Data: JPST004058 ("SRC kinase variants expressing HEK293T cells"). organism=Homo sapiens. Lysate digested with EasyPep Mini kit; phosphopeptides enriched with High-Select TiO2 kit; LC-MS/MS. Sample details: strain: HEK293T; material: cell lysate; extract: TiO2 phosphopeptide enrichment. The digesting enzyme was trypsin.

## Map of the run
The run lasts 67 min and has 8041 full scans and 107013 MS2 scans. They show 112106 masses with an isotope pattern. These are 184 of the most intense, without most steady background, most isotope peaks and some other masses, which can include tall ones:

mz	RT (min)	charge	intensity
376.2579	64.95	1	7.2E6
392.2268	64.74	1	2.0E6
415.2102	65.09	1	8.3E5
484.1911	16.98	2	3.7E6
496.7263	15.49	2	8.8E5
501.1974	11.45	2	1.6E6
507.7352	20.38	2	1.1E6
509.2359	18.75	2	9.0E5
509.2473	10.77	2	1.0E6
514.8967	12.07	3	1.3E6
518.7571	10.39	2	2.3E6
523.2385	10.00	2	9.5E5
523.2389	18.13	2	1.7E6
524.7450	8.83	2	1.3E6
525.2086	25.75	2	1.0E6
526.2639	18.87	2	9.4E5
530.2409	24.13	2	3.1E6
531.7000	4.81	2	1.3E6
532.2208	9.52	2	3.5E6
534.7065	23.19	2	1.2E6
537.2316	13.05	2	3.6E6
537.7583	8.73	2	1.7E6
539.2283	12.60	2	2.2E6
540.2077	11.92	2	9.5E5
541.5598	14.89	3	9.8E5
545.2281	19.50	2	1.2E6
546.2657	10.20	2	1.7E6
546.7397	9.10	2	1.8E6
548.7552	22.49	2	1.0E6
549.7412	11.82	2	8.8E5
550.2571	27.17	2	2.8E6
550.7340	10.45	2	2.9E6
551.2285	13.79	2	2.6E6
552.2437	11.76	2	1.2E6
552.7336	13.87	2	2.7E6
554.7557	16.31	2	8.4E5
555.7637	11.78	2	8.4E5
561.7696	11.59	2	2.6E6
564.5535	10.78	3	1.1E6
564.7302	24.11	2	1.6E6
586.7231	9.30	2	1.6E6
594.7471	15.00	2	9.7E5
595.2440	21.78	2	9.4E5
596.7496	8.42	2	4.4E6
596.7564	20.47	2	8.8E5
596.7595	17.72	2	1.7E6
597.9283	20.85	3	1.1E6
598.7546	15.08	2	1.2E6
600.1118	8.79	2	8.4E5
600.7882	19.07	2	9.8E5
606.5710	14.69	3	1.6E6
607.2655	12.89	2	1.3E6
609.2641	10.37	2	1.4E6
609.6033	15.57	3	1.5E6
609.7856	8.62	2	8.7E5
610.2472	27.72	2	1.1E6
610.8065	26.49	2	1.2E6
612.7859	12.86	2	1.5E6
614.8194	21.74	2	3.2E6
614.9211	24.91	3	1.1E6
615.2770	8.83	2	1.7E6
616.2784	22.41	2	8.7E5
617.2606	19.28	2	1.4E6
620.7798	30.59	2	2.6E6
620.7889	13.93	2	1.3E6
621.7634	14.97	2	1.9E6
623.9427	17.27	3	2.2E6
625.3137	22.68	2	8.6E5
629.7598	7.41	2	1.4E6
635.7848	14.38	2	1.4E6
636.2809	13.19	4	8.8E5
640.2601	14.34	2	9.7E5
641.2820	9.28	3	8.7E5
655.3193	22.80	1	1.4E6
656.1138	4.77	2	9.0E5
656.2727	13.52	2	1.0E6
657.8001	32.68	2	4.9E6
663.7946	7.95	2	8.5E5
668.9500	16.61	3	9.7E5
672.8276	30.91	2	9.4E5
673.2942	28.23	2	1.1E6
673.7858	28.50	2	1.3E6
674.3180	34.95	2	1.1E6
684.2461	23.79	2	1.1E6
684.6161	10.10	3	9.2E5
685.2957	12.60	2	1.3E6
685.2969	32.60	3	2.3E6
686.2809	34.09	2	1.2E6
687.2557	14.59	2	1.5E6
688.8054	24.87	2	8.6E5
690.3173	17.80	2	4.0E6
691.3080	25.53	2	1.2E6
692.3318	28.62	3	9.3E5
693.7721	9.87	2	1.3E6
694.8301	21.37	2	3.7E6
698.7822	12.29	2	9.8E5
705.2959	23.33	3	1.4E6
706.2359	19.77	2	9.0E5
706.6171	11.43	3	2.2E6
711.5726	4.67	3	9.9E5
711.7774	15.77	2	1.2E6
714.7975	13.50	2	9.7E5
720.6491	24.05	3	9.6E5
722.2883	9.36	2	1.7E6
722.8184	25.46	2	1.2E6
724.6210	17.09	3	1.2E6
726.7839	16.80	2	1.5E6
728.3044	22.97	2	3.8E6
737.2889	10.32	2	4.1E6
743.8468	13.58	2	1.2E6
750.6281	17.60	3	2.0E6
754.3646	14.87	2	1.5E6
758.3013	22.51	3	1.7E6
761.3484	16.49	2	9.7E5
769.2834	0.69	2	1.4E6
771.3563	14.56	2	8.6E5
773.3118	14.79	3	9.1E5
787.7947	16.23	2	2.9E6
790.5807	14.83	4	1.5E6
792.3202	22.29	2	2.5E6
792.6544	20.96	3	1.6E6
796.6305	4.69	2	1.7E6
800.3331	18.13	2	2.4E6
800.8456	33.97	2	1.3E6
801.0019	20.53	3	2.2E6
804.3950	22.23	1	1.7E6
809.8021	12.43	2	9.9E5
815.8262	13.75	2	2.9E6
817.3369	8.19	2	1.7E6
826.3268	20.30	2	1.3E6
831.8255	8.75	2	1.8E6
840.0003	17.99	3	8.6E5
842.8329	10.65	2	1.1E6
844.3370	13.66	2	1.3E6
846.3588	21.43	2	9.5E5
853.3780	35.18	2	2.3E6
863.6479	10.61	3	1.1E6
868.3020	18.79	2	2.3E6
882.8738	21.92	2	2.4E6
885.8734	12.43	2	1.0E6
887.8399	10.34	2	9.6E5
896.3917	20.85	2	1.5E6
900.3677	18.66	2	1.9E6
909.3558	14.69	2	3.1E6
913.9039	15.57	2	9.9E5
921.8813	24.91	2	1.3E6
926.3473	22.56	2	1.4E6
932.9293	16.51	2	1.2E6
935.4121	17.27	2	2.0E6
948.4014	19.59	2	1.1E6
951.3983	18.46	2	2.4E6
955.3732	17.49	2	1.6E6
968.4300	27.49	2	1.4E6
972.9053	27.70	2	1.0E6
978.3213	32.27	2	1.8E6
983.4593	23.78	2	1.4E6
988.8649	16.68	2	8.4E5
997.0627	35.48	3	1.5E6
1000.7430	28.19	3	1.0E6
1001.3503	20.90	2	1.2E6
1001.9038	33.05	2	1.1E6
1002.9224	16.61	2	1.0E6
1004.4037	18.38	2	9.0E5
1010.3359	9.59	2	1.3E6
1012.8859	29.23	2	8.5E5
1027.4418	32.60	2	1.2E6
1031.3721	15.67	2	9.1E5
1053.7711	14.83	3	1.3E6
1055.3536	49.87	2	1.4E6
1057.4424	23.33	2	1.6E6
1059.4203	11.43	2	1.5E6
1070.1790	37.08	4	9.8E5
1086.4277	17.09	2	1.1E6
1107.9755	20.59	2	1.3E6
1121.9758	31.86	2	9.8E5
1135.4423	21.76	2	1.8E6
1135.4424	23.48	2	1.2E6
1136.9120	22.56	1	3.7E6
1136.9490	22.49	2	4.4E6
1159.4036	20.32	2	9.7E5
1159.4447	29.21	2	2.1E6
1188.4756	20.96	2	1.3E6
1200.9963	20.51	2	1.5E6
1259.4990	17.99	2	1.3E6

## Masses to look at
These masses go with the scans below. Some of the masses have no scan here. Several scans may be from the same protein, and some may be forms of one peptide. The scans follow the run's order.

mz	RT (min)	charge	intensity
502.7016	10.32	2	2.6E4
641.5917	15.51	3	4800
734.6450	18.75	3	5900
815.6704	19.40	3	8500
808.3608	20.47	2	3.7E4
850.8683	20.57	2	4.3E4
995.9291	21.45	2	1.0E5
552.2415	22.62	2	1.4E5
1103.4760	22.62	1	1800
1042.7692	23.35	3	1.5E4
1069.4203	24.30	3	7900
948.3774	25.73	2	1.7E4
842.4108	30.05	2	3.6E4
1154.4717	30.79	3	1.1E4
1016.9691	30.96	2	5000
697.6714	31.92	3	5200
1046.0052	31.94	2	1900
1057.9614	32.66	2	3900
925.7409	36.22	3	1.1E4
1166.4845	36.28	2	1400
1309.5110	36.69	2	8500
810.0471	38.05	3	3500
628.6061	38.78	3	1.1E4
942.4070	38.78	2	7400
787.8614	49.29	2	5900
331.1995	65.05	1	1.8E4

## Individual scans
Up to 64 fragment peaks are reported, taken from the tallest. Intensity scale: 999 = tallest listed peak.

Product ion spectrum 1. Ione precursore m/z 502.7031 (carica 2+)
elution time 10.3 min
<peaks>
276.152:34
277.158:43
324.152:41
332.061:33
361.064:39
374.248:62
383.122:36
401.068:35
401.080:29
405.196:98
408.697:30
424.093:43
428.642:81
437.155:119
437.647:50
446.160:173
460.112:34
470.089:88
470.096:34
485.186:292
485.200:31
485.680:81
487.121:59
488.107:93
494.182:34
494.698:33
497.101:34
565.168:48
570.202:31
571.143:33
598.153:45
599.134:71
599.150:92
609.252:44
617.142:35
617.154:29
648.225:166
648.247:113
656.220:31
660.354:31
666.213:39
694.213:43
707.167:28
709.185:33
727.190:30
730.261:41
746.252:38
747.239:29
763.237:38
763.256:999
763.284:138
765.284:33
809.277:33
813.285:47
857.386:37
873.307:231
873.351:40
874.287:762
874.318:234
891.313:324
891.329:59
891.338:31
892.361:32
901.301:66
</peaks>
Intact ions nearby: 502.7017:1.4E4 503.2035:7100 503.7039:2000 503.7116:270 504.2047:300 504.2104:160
Top hit: LQDY[+79.9663]EEK
Certainty: confident, 99%
Alternatives: none found
Protein: Ezrin (EZR, P15311)
Labelled peaks:
y(5): 763.26
y(6)-NH3: 874.29
y(6): 891.31
y(6)-H2O isotope: 874.32
y(6)-H2O: 873.31
y(6)++: 446.16
y(4): 648.23
y(6)-H2O++: 437.16
y(3): 405.20
internal-DY[+79.9663]E: 488.11
internal-QDY[+79.9663]: 487.12
y(6)-NH3++: 437.65
y(2): 276.15
precursor-NH3++: 494.18
internal-DY[+79.9663]E-H2O: 470.10

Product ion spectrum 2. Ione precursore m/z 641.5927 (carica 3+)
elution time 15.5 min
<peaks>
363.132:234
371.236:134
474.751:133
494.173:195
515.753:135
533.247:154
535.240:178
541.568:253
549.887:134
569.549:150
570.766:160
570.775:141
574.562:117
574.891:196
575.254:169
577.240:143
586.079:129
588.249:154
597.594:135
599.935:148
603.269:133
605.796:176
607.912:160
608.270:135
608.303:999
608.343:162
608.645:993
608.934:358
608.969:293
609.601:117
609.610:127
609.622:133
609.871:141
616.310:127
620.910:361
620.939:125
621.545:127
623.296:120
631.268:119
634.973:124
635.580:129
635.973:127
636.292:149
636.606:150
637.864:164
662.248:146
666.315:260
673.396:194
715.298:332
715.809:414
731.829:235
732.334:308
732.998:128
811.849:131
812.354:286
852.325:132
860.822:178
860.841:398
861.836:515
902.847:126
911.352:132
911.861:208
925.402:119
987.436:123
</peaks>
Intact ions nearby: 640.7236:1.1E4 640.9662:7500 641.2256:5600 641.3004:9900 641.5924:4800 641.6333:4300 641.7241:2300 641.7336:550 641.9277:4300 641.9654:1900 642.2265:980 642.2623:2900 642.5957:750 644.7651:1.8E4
Top hit: TTC[+57.0215]MSSQGS[+79.9663]DDEQIKR
Certainty: possible, 45%
Alternatives: TTC[+57.0215]MSS[+79.9663]QGSDDEQIKR (unlikely, 30%); TTC[+57.0215]MS[+79.9663]SQGSDDEQIKR (unlikely, 15%)
The peaks do not settle the modification site.
Protein: Septin-10 (SEPTIN10, Q9P0V9)
Labelled peaks (first sequence):
y(14)++: 860.84
precursor-H3PO4+++: 608.93
y(12)++: 715.30
y(13)-H3PO4++ isotope: 732.33
y(12)-H3PO4++: 666.32
y(13)-H3PO4++: 731.83
b(3): 363.13
y(15)++ isotope: 911.86
b(4): 494.17
y(5): 673.40
y(14)-NH3++: 852.33
y(15)++: 911.35
y(14)-H3PO4++: 811.85
precursor-H2O+++: 635.58
y(15)-NH3++: 902.85

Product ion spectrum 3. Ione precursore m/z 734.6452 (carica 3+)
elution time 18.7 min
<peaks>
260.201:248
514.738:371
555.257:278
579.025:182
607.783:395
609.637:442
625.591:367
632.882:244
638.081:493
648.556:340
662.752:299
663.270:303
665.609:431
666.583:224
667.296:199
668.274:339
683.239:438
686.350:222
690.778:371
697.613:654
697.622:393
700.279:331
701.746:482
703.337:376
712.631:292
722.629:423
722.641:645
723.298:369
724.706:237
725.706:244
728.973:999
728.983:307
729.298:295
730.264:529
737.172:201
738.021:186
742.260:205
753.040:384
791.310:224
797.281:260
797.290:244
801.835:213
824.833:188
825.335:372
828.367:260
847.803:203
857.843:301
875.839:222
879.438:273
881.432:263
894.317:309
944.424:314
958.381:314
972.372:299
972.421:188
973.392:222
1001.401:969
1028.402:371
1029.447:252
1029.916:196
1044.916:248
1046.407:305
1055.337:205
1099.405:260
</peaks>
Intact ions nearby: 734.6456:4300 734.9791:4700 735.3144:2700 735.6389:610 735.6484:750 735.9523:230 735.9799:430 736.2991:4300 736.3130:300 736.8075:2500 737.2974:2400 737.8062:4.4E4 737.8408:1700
Top hit: LSSEHY[+79.9663]SSQSHGNSMTELK
Certainty: confident, 99%
Alternatives: none found
Protein: AF4/FMR2 family member 4 (AFF4, Q9UHB7)
Labelled peaks:
precursor-NH3+++: 728.97
y(17)++: 1001.40
y(11)-NH3++: 607.78
y(14)++ isotope: 825.34
b(12)++: 690.78
b(18)++: 1028.40
y(8): 879.44
b(9): 1099.41
y(2): 260.20
y(18)++: 1044.92
b(6): 797.29
b(14)++: 791.31
b(15)-H2O++: 847.80
y(14)++: 824.83

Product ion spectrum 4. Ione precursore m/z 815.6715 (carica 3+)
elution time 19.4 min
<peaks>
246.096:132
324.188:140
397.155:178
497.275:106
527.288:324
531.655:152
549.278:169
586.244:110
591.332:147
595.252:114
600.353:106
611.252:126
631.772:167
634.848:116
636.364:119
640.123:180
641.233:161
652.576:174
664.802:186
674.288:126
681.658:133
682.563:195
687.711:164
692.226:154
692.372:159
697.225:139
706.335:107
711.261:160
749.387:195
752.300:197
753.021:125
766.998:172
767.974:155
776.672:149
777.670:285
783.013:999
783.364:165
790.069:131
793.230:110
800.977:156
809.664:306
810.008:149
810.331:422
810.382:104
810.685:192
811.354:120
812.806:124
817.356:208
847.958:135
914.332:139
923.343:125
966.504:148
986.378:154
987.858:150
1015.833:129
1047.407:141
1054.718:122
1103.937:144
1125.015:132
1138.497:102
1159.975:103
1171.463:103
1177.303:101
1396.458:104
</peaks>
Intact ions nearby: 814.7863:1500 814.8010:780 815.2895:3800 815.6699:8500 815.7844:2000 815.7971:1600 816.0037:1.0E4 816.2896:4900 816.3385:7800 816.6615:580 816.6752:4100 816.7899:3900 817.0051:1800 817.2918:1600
Top hit: HTSC[+57.0215]S[+79.9663]S[+79.9663]AGNDSKPVQEAPSVAR
Certainty: unlikely, 25%
Alternatives: HTS[+79.9663]C[+57.0215]S[+79.9663]SAGNDSKPVQEAPSVAR (unlikely, 15%); HTS[+79.9663]C[+57.0215]SS[+79.9663]AGNDSKPVQEAPSVAR (unlikely, 15%); HT[+79.9663]SC[+57.0215]S[+79.9663]SAGNDSKPVQEAPSVAR (unlikely, 10%)
The peaks do not settle the modification site.
Protein: Stromal interaction molecule 2 (STIM2, Q9P246), if the peptide is right
Labelled peaks (first sequence):
precursor-H3PO4+++: 783.01
y(10)++: 527.29
precursor-H2O+++: 809.66
y(14)++: 749.39
b(12)-H2O++: 687.71
y(13)++: 692.37
precursor-NH3+++: 810.01
y(11)++: 591.33
y(20)++: 1103.94
b(16)-H2O++: 914.33
b(16)++: 923.34
y(12)++: 634.85
b(7)-H3PO4: 793.23
y(6): 600.35
b(10): 1177.30

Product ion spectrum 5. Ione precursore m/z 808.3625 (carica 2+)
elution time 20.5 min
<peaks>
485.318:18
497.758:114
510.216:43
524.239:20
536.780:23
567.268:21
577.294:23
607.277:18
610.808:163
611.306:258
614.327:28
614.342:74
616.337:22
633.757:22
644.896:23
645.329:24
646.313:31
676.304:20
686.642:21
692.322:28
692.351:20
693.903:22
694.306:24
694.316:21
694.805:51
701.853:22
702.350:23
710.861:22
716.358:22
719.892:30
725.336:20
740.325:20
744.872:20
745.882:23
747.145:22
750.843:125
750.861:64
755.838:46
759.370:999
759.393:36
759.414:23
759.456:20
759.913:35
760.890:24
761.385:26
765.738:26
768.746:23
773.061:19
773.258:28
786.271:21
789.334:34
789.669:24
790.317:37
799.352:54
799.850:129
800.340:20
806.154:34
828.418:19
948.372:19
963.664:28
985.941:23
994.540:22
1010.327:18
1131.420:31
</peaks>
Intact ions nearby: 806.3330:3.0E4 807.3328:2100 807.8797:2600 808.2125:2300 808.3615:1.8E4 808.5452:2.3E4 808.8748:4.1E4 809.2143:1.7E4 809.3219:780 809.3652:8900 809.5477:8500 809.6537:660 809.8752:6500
Top hit: DLS[+79.9663]PEPAPDEGPRR
Certainty: confident, 99%
Alternatives: none found
Protein: Bromo adjacent homology domain-containing 1 protein (BAHD1, Q8TBE0)
Labelled peaks:
precursor-H3PO4++: 759.37
y(11)++: 610.81
precursor-NH3++: 799.85
y(13)++: 750.84
y(9)++: 497.76
y(5): 614.34
precursor-H2O++: 799.35
b(7): 790.32
b(10): 1131.42
b(7)-H3PO4: 692.32
y(12)++: 694.31
y(13)-H3PO4++ isotope: 702.35
y(13)-H3PO4++: 701.85
b(5)-H3PO4: 524.24
internal-PEPAPD: 607.28

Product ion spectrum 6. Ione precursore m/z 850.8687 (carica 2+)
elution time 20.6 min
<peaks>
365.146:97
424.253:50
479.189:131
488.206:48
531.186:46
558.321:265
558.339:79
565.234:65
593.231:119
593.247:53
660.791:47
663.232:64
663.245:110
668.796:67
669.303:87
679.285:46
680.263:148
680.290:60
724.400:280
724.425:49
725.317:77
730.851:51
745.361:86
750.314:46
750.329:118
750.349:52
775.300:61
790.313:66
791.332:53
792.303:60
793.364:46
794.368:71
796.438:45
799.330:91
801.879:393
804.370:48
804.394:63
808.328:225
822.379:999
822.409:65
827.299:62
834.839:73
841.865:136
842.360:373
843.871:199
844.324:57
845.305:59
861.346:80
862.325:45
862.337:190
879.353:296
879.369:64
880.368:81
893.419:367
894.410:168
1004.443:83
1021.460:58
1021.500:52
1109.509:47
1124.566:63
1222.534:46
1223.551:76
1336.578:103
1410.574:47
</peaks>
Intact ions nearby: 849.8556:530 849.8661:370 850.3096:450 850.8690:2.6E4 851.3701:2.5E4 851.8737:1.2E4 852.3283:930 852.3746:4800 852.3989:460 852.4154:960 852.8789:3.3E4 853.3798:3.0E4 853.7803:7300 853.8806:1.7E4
Top hit: NSYNNSQAPS[+79.9663]PGLGSK
Certainty: probable, 95%
Alternatives: none found
Protein: AF4/FMR2 family member 4 (AFF4, Q9UHB7)
Labelled peaks:
y(8): 822.38
precursor-H3PO4++: 801.88
precursor-NH3++: 842.36
y(9): 893.42
b(8): 879.35
y(8)-H3PO4: 724.40
y(6): 558.32
b(7): 808.33
b(8)-NH3: 862.34
b(6): 680.26
precursor-H2O++: 841.87
b(4): 479.19
b(5): 593.23
y(14)++: 750.33
y(13): 1336.58
b(3): 365.15
y(13)++ isotope: 669.30
y(10)-NH3: 1004.44
b(8)-H2O: 861.35
y(7): 725.32
y(13)++: 668.80
b(7)-H2O: 790.31
a(5): 565.23
b(6)-NH3: 663.23
y(12)-H3PO4: 1124.57
y(10): 1021.46
y(8)-H2O: 804.37
b(13): 1410.57
y(12): 1222.53

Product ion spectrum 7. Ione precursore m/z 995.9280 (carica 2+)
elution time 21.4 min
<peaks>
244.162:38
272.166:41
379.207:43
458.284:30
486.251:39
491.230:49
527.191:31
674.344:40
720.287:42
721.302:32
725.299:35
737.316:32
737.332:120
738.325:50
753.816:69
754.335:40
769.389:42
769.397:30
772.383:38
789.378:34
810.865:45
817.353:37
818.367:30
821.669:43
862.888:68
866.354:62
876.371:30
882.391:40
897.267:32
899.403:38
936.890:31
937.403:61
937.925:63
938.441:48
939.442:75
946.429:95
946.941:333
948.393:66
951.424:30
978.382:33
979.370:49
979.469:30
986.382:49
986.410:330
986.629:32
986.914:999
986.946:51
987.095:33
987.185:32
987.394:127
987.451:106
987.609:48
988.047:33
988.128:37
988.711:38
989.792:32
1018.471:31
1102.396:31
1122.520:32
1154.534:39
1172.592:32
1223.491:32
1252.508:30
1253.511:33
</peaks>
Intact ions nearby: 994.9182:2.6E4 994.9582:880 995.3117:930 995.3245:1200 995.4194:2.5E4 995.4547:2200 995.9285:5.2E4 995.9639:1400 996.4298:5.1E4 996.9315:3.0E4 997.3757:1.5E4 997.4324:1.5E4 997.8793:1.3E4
Top hit: EIQNGNLHES[+79.9663]DSESVPR
Certainty: likely, 80%
Alternatives: none found
Protein: Kinectin (KTN1, Q86UP2), if the peptide is right
Labelled peaks:
precursor-H2O++: 986.91
precursor-H3PO4++: 946.94
y(9)-H3PO4: 987.45
y(13)++: 753.82
y(15)-NH3++: 866.35
b(7): 769.39
y(6): 674.34
y(12)++: 725.30
y(7): 789.38
b(9)-NH3: 1018.47

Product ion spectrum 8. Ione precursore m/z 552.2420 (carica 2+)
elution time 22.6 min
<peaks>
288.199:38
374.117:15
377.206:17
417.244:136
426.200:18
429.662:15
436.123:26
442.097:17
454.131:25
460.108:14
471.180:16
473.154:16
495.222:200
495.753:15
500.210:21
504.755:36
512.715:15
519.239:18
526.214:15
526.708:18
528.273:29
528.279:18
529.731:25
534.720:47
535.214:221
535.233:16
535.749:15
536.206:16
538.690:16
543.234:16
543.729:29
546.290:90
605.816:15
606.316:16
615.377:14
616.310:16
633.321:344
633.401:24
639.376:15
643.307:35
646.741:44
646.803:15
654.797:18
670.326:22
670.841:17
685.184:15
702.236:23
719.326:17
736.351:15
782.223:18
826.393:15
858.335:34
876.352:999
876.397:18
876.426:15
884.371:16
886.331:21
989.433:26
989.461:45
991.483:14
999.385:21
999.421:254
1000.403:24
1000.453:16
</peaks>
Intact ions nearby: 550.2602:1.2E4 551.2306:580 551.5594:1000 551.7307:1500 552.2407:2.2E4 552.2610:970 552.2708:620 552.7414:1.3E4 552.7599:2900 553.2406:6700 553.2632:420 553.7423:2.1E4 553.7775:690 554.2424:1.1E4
Top hit: NIY[+79.9663]SEELR
Certainty: confident, 99%
Alternatives: none found
Protein: Prelamin-A/C (LMNA, P02545)
Labelled peaks:
y(6): 876.35
y(5): 633.32
y(7)++: 495.22
y(3): 417.24
y(4): 546.29
y(6)-H2O: 858.34
precursor-NH3++: 543.73
y(7): 989.43
y(4)-H2O: 528.28
precursor-H2O++: 543.23

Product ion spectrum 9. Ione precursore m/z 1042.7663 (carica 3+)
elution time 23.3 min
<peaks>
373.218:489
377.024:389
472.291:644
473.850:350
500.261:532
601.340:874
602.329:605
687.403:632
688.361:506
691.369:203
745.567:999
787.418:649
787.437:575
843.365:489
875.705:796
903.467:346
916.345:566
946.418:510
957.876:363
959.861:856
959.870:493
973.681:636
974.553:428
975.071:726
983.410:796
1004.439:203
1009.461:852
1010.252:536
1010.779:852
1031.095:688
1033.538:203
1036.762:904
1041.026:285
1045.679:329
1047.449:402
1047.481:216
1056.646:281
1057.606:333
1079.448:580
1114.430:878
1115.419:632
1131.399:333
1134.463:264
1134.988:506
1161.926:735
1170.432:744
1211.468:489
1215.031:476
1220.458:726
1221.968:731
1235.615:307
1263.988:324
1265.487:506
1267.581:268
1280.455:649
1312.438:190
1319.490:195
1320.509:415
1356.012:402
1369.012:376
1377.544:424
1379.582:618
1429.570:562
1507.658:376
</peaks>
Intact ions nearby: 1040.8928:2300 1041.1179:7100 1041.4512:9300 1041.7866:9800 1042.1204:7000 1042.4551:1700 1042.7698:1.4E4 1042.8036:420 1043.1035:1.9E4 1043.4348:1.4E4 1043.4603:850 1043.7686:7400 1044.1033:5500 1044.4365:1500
Top hit: no peptide assigned

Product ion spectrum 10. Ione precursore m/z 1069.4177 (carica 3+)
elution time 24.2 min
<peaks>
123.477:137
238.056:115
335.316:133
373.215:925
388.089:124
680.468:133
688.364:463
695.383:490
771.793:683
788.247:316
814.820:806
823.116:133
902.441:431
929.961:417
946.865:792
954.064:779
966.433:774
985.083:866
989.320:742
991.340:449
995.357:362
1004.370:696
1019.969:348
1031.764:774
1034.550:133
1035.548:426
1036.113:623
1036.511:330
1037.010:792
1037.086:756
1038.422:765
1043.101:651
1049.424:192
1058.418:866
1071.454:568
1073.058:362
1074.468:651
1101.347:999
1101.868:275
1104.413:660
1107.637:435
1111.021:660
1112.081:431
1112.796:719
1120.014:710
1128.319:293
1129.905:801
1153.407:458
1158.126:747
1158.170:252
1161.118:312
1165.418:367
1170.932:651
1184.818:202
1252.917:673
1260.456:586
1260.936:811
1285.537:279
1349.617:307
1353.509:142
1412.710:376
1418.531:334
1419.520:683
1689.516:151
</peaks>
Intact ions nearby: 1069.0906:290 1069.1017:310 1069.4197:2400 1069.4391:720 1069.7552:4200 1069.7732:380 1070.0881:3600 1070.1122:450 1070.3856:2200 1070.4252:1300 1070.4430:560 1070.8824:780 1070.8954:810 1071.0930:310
Top hit: no reliable match

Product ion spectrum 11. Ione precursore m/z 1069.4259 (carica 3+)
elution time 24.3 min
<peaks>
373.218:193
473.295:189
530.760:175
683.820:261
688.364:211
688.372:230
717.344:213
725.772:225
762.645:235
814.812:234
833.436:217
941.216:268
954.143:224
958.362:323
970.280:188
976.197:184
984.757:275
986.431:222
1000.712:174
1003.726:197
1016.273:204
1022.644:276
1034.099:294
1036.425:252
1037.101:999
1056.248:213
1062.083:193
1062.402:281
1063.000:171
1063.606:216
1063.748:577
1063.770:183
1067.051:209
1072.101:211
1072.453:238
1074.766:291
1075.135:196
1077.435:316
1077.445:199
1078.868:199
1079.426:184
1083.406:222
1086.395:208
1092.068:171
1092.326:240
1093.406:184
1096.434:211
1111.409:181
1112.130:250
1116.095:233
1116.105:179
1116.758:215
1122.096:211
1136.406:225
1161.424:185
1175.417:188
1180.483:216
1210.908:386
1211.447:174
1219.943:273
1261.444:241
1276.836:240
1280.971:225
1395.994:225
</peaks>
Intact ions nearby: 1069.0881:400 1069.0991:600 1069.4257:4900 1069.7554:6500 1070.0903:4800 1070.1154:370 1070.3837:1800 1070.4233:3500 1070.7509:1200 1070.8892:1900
Top hit: no confident match

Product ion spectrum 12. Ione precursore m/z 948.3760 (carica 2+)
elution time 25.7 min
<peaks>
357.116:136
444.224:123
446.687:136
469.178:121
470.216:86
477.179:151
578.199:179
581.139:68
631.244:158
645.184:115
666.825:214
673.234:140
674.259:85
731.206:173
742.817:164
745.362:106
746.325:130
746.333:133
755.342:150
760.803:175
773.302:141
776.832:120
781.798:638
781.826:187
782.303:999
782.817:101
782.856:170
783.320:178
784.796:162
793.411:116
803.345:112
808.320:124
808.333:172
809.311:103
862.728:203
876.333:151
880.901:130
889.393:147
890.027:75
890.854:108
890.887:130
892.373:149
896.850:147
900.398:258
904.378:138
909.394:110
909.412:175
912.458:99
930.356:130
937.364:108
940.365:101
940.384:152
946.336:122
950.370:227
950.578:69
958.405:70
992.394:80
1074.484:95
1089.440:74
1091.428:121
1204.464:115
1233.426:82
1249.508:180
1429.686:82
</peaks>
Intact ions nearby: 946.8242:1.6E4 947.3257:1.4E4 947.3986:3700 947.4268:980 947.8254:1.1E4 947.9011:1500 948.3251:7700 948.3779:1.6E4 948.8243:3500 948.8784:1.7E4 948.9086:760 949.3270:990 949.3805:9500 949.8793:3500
Top hit: DGTGHYLC[+57.0215]NAC[+57.0215]GLY[+79.9663]SK
Certainty: likely, 75%
Alternatives: DGTGHYLC[+57.0215]NAC[+57.0215]GLYS[+79.9663]K (unlikely, 15%)
The peaks do not settle the modification site.
Protein: Transcription factor GATA-6 (GATA6, Q92908)
Labelled peaks (first sequence):
y(12)++: 783.32
b(6): 631.24
y(3): 477.18
b(8): 904.38
y(15)++: 890.85
y(8): 992.39
b(10): 1089.44

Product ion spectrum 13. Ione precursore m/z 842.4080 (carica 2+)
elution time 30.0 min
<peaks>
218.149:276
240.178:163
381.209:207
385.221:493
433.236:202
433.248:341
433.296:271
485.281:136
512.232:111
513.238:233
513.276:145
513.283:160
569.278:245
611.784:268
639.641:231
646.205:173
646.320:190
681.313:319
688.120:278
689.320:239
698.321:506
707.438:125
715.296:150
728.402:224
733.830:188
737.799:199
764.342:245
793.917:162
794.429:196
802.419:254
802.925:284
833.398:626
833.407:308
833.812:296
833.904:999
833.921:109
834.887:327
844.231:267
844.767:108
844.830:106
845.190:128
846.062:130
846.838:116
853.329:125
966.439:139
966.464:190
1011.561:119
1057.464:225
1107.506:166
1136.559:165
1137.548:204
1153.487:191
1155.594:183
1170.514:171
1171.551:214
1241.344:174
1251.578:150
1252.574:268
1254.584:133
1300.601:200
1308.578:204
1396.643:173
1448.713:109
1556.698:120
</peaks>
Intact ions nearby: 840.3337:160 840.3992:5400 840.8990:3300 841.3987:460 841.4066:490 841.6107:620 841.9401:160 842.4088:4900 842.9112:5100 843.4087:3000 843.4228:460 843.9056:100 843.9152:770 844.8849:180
Top hit: RVEQPLY[+79.9663]GLDGSAAK
Certainty: confident, 99%
Alternatives: none found
Protein: Serine/threonine-protein kinase tousled-like 2 (TLK2, Q86UE8)
Labelled peaks:
precursor-NH3++: 833.90
b(12)++: 698.32
b(3): 385.22
precursor-H2O++: 833.41
y(2): 218.15
b(12)-H2O++: 689.32
y(10)-NH3: 1057.46
y(11): 1171.55
b(11): 1308.58
y(5): 433.24
b(13)++: 733.83
b(9): 1136.56
b(10): 1251.58
b(4): 513.28
b(7): 966.44
a(4): 485.28
b(8)++: 512.23

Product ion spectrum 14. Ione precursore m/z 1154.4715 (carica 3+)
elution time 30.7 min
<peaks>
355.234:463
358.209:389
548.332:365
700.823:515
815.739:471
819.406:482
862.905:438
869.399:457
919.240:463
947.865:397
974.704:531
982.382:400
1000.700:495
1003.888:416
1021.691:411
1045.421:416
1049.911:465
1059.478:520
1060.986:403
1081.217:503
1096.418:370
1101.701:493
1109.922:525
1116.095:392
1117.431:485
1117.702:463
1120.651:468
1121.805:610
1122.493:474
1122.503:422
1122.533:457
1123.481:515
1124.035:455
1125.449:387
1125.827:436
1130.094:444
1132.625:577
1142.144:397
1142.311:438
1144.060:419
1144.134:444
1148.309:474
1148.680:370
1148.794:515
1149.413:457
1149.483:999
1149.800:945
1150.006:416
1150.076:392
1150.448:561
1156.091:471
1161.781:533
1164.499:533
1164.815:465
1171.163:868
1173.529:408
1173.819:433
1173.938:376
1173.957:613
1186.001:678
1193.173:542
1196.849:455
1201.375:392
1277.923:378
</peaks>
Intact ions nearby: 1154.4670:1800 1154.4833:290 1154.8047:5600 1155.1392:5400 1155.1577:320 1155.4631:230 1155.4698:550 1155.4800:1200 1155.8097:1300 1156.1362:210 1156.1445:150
Top hit: FRENPDQVEPEDGS[+79.9663]DVS[+79.9663]PGPNSEDSIEEVK
Certainty: unlikely, 30%
Alternatives: FRENPDQVEPEDGSDVS[+79.9663]PGPNS[+79.9663]EDSIEEVK (unlikely, 20%)
The peaks do not settle the modification site.
Protein: Isoform 3 of Ligand-dependent corepressor (LCOR, Q96JN0-3), if the peptide is right
Labelled peaks (first sequence):
y(21)++: 1173.96
precursor-H3PO4+++: 1121.81
y(13)++: 700.82
precursor-NH3+++: 1148.79
y(7): 819.41
b(7)-H2O: 869.40
b(17)-H3PO4++: 982.38
b(16)++: 947.87

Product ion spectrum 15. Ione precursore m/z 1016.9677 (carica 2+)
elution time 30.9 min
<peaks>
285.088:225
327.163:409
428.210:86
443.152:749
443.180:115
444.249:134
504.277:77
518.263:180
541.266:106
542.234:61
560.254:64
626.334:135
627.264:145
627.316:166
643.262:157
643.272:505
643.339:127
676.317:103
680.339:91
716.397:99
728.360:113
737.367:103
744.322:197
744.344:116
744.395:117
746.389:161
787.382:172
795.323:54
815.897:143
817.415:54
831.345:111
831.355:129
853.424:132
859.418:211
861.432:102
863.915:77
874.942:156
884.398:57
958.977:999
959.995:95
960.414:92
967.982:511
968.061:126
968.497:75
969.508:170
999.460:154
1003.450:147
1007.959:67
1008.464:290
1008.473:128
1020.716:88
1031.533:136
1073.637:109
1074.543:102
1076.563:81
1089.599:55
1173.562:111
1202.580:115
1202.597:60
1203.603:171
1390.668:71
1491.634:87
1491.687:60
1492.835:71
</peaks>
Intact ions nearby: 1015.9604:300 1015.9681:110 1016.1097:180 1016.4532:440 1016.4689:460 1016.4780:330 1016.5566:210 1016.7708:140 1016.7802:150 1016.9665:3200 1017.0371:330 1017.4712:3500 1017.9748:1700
Top hit: KENVATTDTLESTTVGTS[+79.9663]V
Certainty: probable, 90%
Alternatives: KENVATTDTLESTTVGT[+79.9663]SV (unlikely, 5%)
The peaks do not settle the modification site.
Protein: Lysine--tRNA ligase (KARS1, Q15046)
Labelled peaks (first sequence):
y(4): 443.15
precursor-H3PO4++: 967.98
y(6): 643.27
precursor-NH3++: 1008.46
y(2): 285.09
b(8): 859.42
y(7): 744.32
b(15)-NH3++: 787.38
b(17)++: 874.94
b(16)-NH3++: 815.90
y(5)-H3PO4: 444.25
b(6): 643.34
b(7): 744.40
y(8): 831.35
b(14)-H2O++: 737.37
a(7): 716.40
y(14): 1491.63
y(11)-H3PO4: 1076.56
b(13): 1390.67
precursor-H2O++: 1007.96
b(11): 1202.60

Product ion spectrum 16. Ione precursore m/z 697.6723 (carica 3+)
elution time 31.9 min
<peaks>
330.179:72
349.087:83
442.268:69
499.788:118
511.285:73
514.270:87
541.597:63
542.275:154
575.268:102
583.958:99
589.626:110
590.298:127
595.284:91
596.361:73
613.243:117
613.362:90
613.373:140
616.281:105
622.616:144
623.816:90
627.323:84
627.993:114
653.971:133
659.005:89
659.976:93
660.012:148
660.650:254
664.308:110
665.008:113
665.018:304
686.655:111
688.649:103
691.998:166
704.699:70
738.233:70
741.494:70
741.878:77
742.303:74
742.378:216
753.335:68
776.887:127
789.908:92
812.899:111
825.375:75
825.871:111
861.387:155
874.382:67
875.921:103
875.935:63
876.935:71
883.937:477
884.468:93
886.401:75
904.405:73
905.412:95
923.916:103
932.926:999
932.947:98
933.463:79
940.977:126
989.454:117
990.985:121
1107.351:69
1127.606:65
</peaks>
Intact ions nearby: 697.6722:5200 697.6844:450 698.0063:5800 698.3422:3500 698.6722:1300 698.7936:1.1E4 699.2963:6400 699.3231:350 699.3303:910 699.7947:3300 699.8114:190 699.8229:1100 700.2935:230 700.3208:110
Top hit: ILGSAS[+79.9663]PEEEQEKPILDR
Certainty: probable, 90%
Alternatives: none found
Protein: SUZ RNA-binding domain-containing (SZRD1, Q7Z422)
Labelled peaks:
y(16)++: 932.93
y(16)-H3PO4++: 883.94
precursor-NH3+++: 692.00
y(8)++: 499.79
internal-PEEEQ: 613.24
y(17)++: 989.45
precursor-H3PO4+++: 665.01
y(13)++ isotope: 825.87
y(16)-H2O++: 923.92
y(17)+++: 659.98
y(5): 613.36
y(12)++: 741.88
y(13)++: 825.38
b(6)-H3PO4: 511.29
y(15)++: 904.41
b(5): 442.27
y(9): 1127.61

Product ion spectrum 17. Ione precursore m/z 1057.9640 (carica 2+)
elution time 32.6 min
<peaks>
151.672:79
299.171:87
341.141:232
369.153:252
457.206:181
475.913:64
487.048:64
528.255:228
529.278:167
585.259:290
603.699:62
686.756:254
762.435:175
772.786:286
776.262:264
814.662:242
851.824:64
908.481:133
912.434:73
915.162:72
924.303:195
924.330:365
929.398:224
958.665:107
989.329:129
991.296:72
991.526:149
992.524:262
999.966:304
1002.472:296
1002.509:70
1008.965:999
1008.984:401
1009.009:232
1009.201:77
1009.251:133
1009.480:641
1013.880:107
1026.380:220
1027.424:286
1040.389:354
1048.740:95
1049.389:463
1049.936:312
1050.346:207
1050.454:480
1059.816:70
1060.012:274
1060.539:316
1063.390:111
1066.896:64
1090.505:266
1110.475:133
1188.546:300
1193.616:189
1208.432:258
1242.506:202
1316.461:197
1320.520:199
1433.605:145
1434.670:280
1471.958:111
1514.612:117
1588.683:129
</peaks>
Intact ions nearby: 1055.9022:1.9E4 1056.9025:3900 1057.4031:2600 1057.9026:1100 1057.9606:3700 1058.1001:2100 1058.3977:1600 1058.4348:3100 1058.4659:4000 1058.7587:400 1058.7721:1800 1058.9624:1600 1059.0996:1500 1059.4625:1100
Top hit: SPSGGAAGPLLT[+79.9663]PSQSLDGS[+79.9663]R
Certainty: possible, 45%
Alternatives: SPSGGAAGPLLTPSQS[+79.9663]LDGS[+79.9663]R (unlikely, 15%); SPSGGAAGPLLTPS[+79.9663]QSLDGS[+79.9663]R (unlikely, 10%); SPSGGAAGPLLT[+79.9663]PSQS[+79.9663]LDGSR (unlikely, 10%)
The peaks do not settle the modification site.
Protein: BTB/POZ domain-containing protein KCTD12 (KCTD12, Q96CX2), if the peptide is right
Labelled peaks (first sequence):
precursor-H3PO4++: 1008.97
b(8): 585.26
y(11): 1320.52
b(6): 457.21
b(12)-H3PO4: 991.53
y(12): 1433.61
b(11): 908.48

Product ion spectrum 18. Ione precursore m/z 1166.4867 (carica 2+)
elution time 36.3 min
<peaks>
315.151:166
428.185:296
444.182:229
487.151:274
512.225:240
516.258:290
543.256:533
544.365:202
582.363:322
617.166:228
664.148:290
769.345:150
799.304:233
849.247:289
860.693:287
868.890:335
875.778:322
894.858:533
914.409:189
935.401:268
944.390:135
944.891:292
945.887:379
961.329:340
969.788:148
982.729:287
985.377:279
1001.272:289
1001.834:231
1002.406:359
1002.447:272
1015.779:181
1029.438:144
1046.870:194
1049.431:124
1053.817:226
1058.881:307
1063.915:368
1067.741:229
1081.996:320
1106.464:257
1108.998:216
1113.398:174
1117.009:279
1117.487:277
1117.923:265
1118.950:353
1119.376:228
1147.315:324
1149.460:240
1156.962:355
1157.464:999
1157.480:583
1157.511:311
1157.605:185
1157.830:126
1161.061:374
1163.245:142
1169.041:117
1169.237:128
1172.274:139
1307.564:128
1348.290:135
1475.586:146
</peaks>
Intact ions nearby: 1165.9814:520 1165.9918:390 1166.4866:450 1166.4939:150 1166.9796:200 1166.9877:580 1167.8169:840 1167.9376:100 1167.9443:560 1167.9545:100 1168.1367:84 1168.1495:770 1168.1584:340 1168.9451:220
Top hit: unidentified

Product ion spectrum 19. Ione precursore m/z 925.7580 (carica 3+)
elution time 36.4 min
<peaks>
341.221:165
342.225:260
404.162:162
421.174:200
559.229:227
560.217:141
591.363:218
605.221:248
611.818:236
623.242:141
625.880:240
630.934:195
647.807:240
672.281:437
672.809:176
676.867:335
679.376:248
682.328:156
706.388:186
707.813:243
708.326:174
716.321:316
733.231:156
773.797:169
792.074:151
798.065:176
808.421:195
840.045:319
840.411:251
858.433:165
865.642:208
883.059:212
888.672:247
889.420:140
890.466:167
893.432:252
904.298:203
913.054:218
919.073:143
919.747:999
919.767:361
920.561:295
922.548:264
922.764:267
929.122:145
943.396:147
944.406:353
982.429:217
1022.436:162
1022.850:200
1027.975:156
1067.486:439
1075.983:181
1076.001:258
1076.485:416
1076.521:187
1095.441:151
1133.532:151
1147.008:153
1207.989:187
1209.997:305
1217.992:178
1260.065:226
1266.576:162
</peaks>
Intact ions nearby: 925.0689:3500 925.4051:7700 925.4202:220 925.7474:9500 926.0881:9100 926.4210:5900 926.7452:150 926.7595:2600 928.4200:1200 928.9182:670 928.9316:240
Top hit: no peptide assigned

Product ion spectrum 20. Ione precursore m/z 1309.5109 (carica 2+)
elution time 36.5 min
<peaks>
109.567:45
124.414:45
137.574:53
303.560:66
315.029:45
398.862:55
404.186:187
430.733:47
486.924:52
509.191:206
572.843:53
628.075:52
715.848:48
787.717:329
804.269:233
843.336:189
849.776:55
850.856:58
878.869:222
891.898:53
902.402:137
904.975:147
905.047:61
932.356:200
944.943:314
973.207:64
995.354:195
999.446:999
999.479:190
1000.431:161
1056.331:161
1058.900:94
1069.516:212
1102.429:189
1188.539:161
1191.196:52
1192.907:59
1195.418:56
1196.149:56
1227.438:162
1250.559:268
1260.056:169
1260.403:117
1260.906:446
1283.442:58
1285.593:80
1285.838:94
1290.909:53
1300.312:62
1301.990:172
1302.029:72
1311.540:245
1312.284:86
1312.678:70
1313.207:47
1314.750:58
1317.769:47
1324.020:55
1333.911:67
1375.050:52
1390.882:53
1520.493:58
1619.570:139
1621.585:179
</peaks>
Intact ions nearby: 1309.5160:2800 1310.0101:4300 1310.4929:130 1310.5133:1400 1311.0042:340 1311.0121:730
Top hit: YPEDDPDY[+79.9663]C[+57.0215]VWVPPEGQSGDGR
Certainty: possible, 40%
Alternatives: Y[+79.9663]PEDDPDYC[+57.0215]VWVPPEGQSGDGR (unlikely, 20%)
The peaks do not settle the modification site.
Protein: Kanadaptin (SLC4A1AP, Q9BWU0), if the peptide is right
Labelled peaks (first sequence):
y(10): 999.45
y(4): 404.19
b(12): 1619.57
y(9): 902.40
b(11): 1520.49

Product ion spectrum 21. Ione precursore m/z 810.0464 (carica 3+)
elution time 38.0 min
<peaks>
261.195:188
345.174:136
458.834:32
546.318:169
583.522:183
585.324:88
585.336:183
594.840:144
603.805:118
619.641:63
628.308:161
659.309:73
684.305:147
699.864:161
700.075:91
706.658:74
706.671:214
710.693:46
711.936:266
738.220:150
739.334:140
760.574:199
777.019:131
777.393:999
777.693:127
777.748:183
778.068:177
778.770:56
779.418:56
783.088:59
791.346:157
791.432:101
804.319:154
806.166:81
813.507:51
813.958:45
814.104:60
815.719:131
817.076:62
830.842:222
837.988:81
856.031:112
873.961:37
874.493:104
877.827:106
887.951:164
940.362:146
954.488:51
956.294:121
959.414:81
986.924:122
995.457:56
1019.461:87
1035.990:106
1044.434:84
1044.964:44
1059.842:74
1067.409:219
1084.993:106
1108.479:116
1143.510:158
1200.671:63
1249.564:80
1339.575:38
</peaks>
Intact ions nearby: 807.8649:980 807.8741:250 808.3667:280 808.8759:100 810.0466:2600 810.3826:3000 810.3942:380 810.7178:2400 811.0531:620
Top hit: VIKDEALSDGDDLRDFPS[+79.9663]DLK
Certainty: likely, 65%
Alternatives: VIKDEALS[+79.9663]DGDDLRDFPSDLK (unlikely, 20%)
The peaks do not settle the modification site.
Protein: DNA repair protein complementing XP-C cells (XPC, Q01831)
Labelled peaks (first sequence):
precursor-H3PO4+++: 777.39
y(20)+++: 777.02
y(17)++: 986.92
y(19)++: 1108.48
b(19)-H3PO4++: 1035.99
b(19)++: 1084.99
b(5): 585.32
y(18)++: 1044.43
y(18)-H3PO4++: 995.46
b(9)-NH3: 954.49

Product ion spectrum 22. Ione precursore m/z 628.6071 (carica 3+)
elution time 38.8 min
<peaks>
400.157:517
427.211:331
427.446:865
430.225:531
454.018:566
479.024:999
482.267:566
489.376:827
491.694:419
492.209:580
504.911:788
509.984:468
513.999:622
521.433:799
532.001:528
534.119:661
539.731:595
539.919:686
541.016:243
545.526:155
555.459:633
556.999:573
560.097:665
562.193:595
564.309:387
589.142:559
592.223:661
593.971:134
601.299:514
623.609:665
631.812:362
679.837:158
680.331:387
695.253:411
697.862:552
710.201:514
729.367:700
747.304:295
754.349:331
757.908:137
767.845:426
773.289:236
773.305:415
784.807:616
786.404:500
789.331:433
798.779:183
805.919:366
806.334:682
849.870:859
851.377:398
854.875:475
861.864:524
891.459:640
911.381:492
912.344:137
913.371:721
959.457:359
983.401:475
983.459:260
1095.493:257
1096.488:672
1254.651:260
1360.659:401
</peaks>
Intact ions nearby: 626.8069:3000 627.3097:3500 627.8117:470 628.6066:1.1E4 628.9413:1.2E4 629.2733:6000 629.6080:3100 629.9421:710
Top hit: WDEMNILATY[+79.9663]HPADK
Certainty: probable, 90%
Alternatives: none found
Protein: Protein phosphatase inhibitor 2 (PPP1R2, P41236)
Labelled peaks:
y(9)-NH3++: 539.73
b(4): 562.19
y(4): 430.23
y(7): 911.38
b(6): 789.33
y(9): 1095.49

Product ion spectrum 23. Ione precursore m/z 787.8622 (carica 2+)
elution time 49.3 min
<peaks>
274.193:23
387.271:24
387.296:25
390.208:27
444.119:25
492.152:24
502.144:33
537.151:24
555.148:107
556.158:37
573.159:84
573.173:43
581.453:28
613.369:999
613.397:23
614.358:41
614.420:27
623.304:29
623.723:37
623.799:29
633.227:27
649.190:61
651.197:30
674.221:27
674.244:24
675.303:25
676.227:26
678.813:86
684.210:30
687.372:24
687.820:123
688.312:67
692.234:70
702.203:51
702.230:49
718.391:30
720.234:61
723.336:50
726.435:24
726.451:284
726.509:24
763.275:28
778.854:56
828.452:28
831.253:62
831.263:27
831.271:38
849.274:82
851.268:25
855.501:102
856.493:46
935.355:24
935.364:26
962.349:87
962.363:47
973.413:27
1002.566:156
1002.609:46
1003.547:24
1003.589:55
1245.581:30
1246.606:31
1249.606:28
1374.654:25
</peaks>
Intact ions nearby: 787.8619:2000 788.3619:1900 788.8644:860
Top hit: EAEY[+79.9663]FELPELVR
Certainty: confident, 99%
Alternatives: none found
Protein: BTB/POZ domain-containing protein KCTD12 (KCTD12, Q96CX2)
Labelled peaks:
y(5): 613.37
y(6): 726.45
y(8): 1002.57
y(10)++: 687.82
b(4)-H2O: 555.15
y(7): 855.50
b(7): 962.35
y(10)-H2O++: 678.81
b(4): 573.16
b(6): 849.27
a(5): 692.23
b(5): 720.23
internal-EY[+79.9663]FE: 649.19
precursor-H2O++: 778.85
y(11)++: 723.34
b(5)-H2O: 702.23
y(9): 1245.58
y(9)++: 623.30
b(6)-H2O: 831.26
internal-AEY[+79.9663]: 444.12
y(10): 1374.65
y(3): 387.27
y(2): 274.19

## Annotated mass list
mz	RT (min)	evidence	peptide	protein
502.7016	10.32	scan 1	LQDY[+79.9663]EEK	EZR
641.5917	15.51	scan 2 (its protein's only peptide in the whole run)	TTC[+57.0215]MSSQGS[+79.9663]DDEQIKR (site uncertain)	SEPTIN10 (rests on one peptide)
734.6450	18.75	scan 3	LSSEHY[+79.9663]SSQSHGNSMTELK	AFF4
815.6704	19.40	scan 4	HTSC[+57.0215]S[+79.9663]S[+79.9663]AGNDSKPVQEAPSVAR (only a guess)	STIM2, if the peptide is right
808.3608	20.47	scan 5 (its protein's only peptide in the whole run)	DLS[+79.9663]PEPAPDEGPRR	BAHD1 (rests on one peptide)
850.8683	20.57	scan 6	NSYNNSQAPS[+79.9663]PGLGSK	AFF4
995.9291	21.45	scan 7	EIQNGNLHES[+79.9663]DSESVPR (uncertain)	KTN1, if the peptide is right
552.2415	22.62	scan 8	NIY[+79.9663]SEELR	LMNA
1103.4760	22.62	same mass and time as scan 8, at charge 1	NIY[+79.9663]SEELR	LMNA
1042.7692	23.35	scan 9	unassigned	-
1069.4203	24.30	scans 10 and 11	unassigned	-
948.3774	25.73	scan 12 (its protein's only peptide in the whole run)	DGTGHYLC[+57.0215]NAC[+57.0215]GLY[+79.9663]SK (site uncertain)	GATA6 (rests on one peptide)
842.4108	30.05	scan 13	RVEQPLY[+79.9663]GLDGSAAK	TLK2
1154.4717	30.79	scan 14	FRENPDQVEPEDGS[+79.9663]DVS[+79.9663]PGPNSEDSIEEVK (only a guess)	LCOR, if the peptide is right
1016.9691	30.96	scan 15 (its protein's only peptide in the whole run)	KENVATTDTLESTTVGTS[+79.9663]V (site uncertain)	KARS1 (rests on one peptide)
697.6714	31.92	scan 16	ILGSAS[+79.9663]PEEEQEKPILDR	SZRD1
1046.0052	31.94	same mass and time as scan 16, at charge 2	ILGSAS[+79.9663]PEEEQEKPILDR	SZRD1
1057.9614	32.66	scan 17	SPSGGAAGPLLT[+79.9663]PSQSLDGS[+79.9663]R (only a guess)	KCTD12, if the peptide is right
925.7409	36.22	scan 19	unassigned	-
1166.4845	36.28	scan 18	unassigned	-
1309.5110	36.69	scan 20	YPEDDPDY[+79.9663]C[+57.0215]VWVPPEGQSGDGR (only a guess)	SLC4A1AP, if the peptide is right
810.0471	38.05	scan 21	VIKDEALSDGDDLRDFPS[+79.9663]DLK (site uncertain)	XPC
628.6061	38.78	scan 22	WDEMNILATY[+79.9663]HPADK	PPP1R2
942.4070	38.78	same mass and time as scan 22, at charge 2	WDEMNILATY[+79.9663]HPADK	PPP1R2
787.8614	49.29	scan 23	EAEY[+79.9663]FELPELVR	KCTD12
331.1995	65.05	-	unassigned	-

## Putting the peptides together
- Scans 3 and 6: 2 peptides of AF4/FMR2 family member 4 (AFF4, Q9UHB7). These scans cover residues 270-288 and 1034-1049 of its 1163 residues.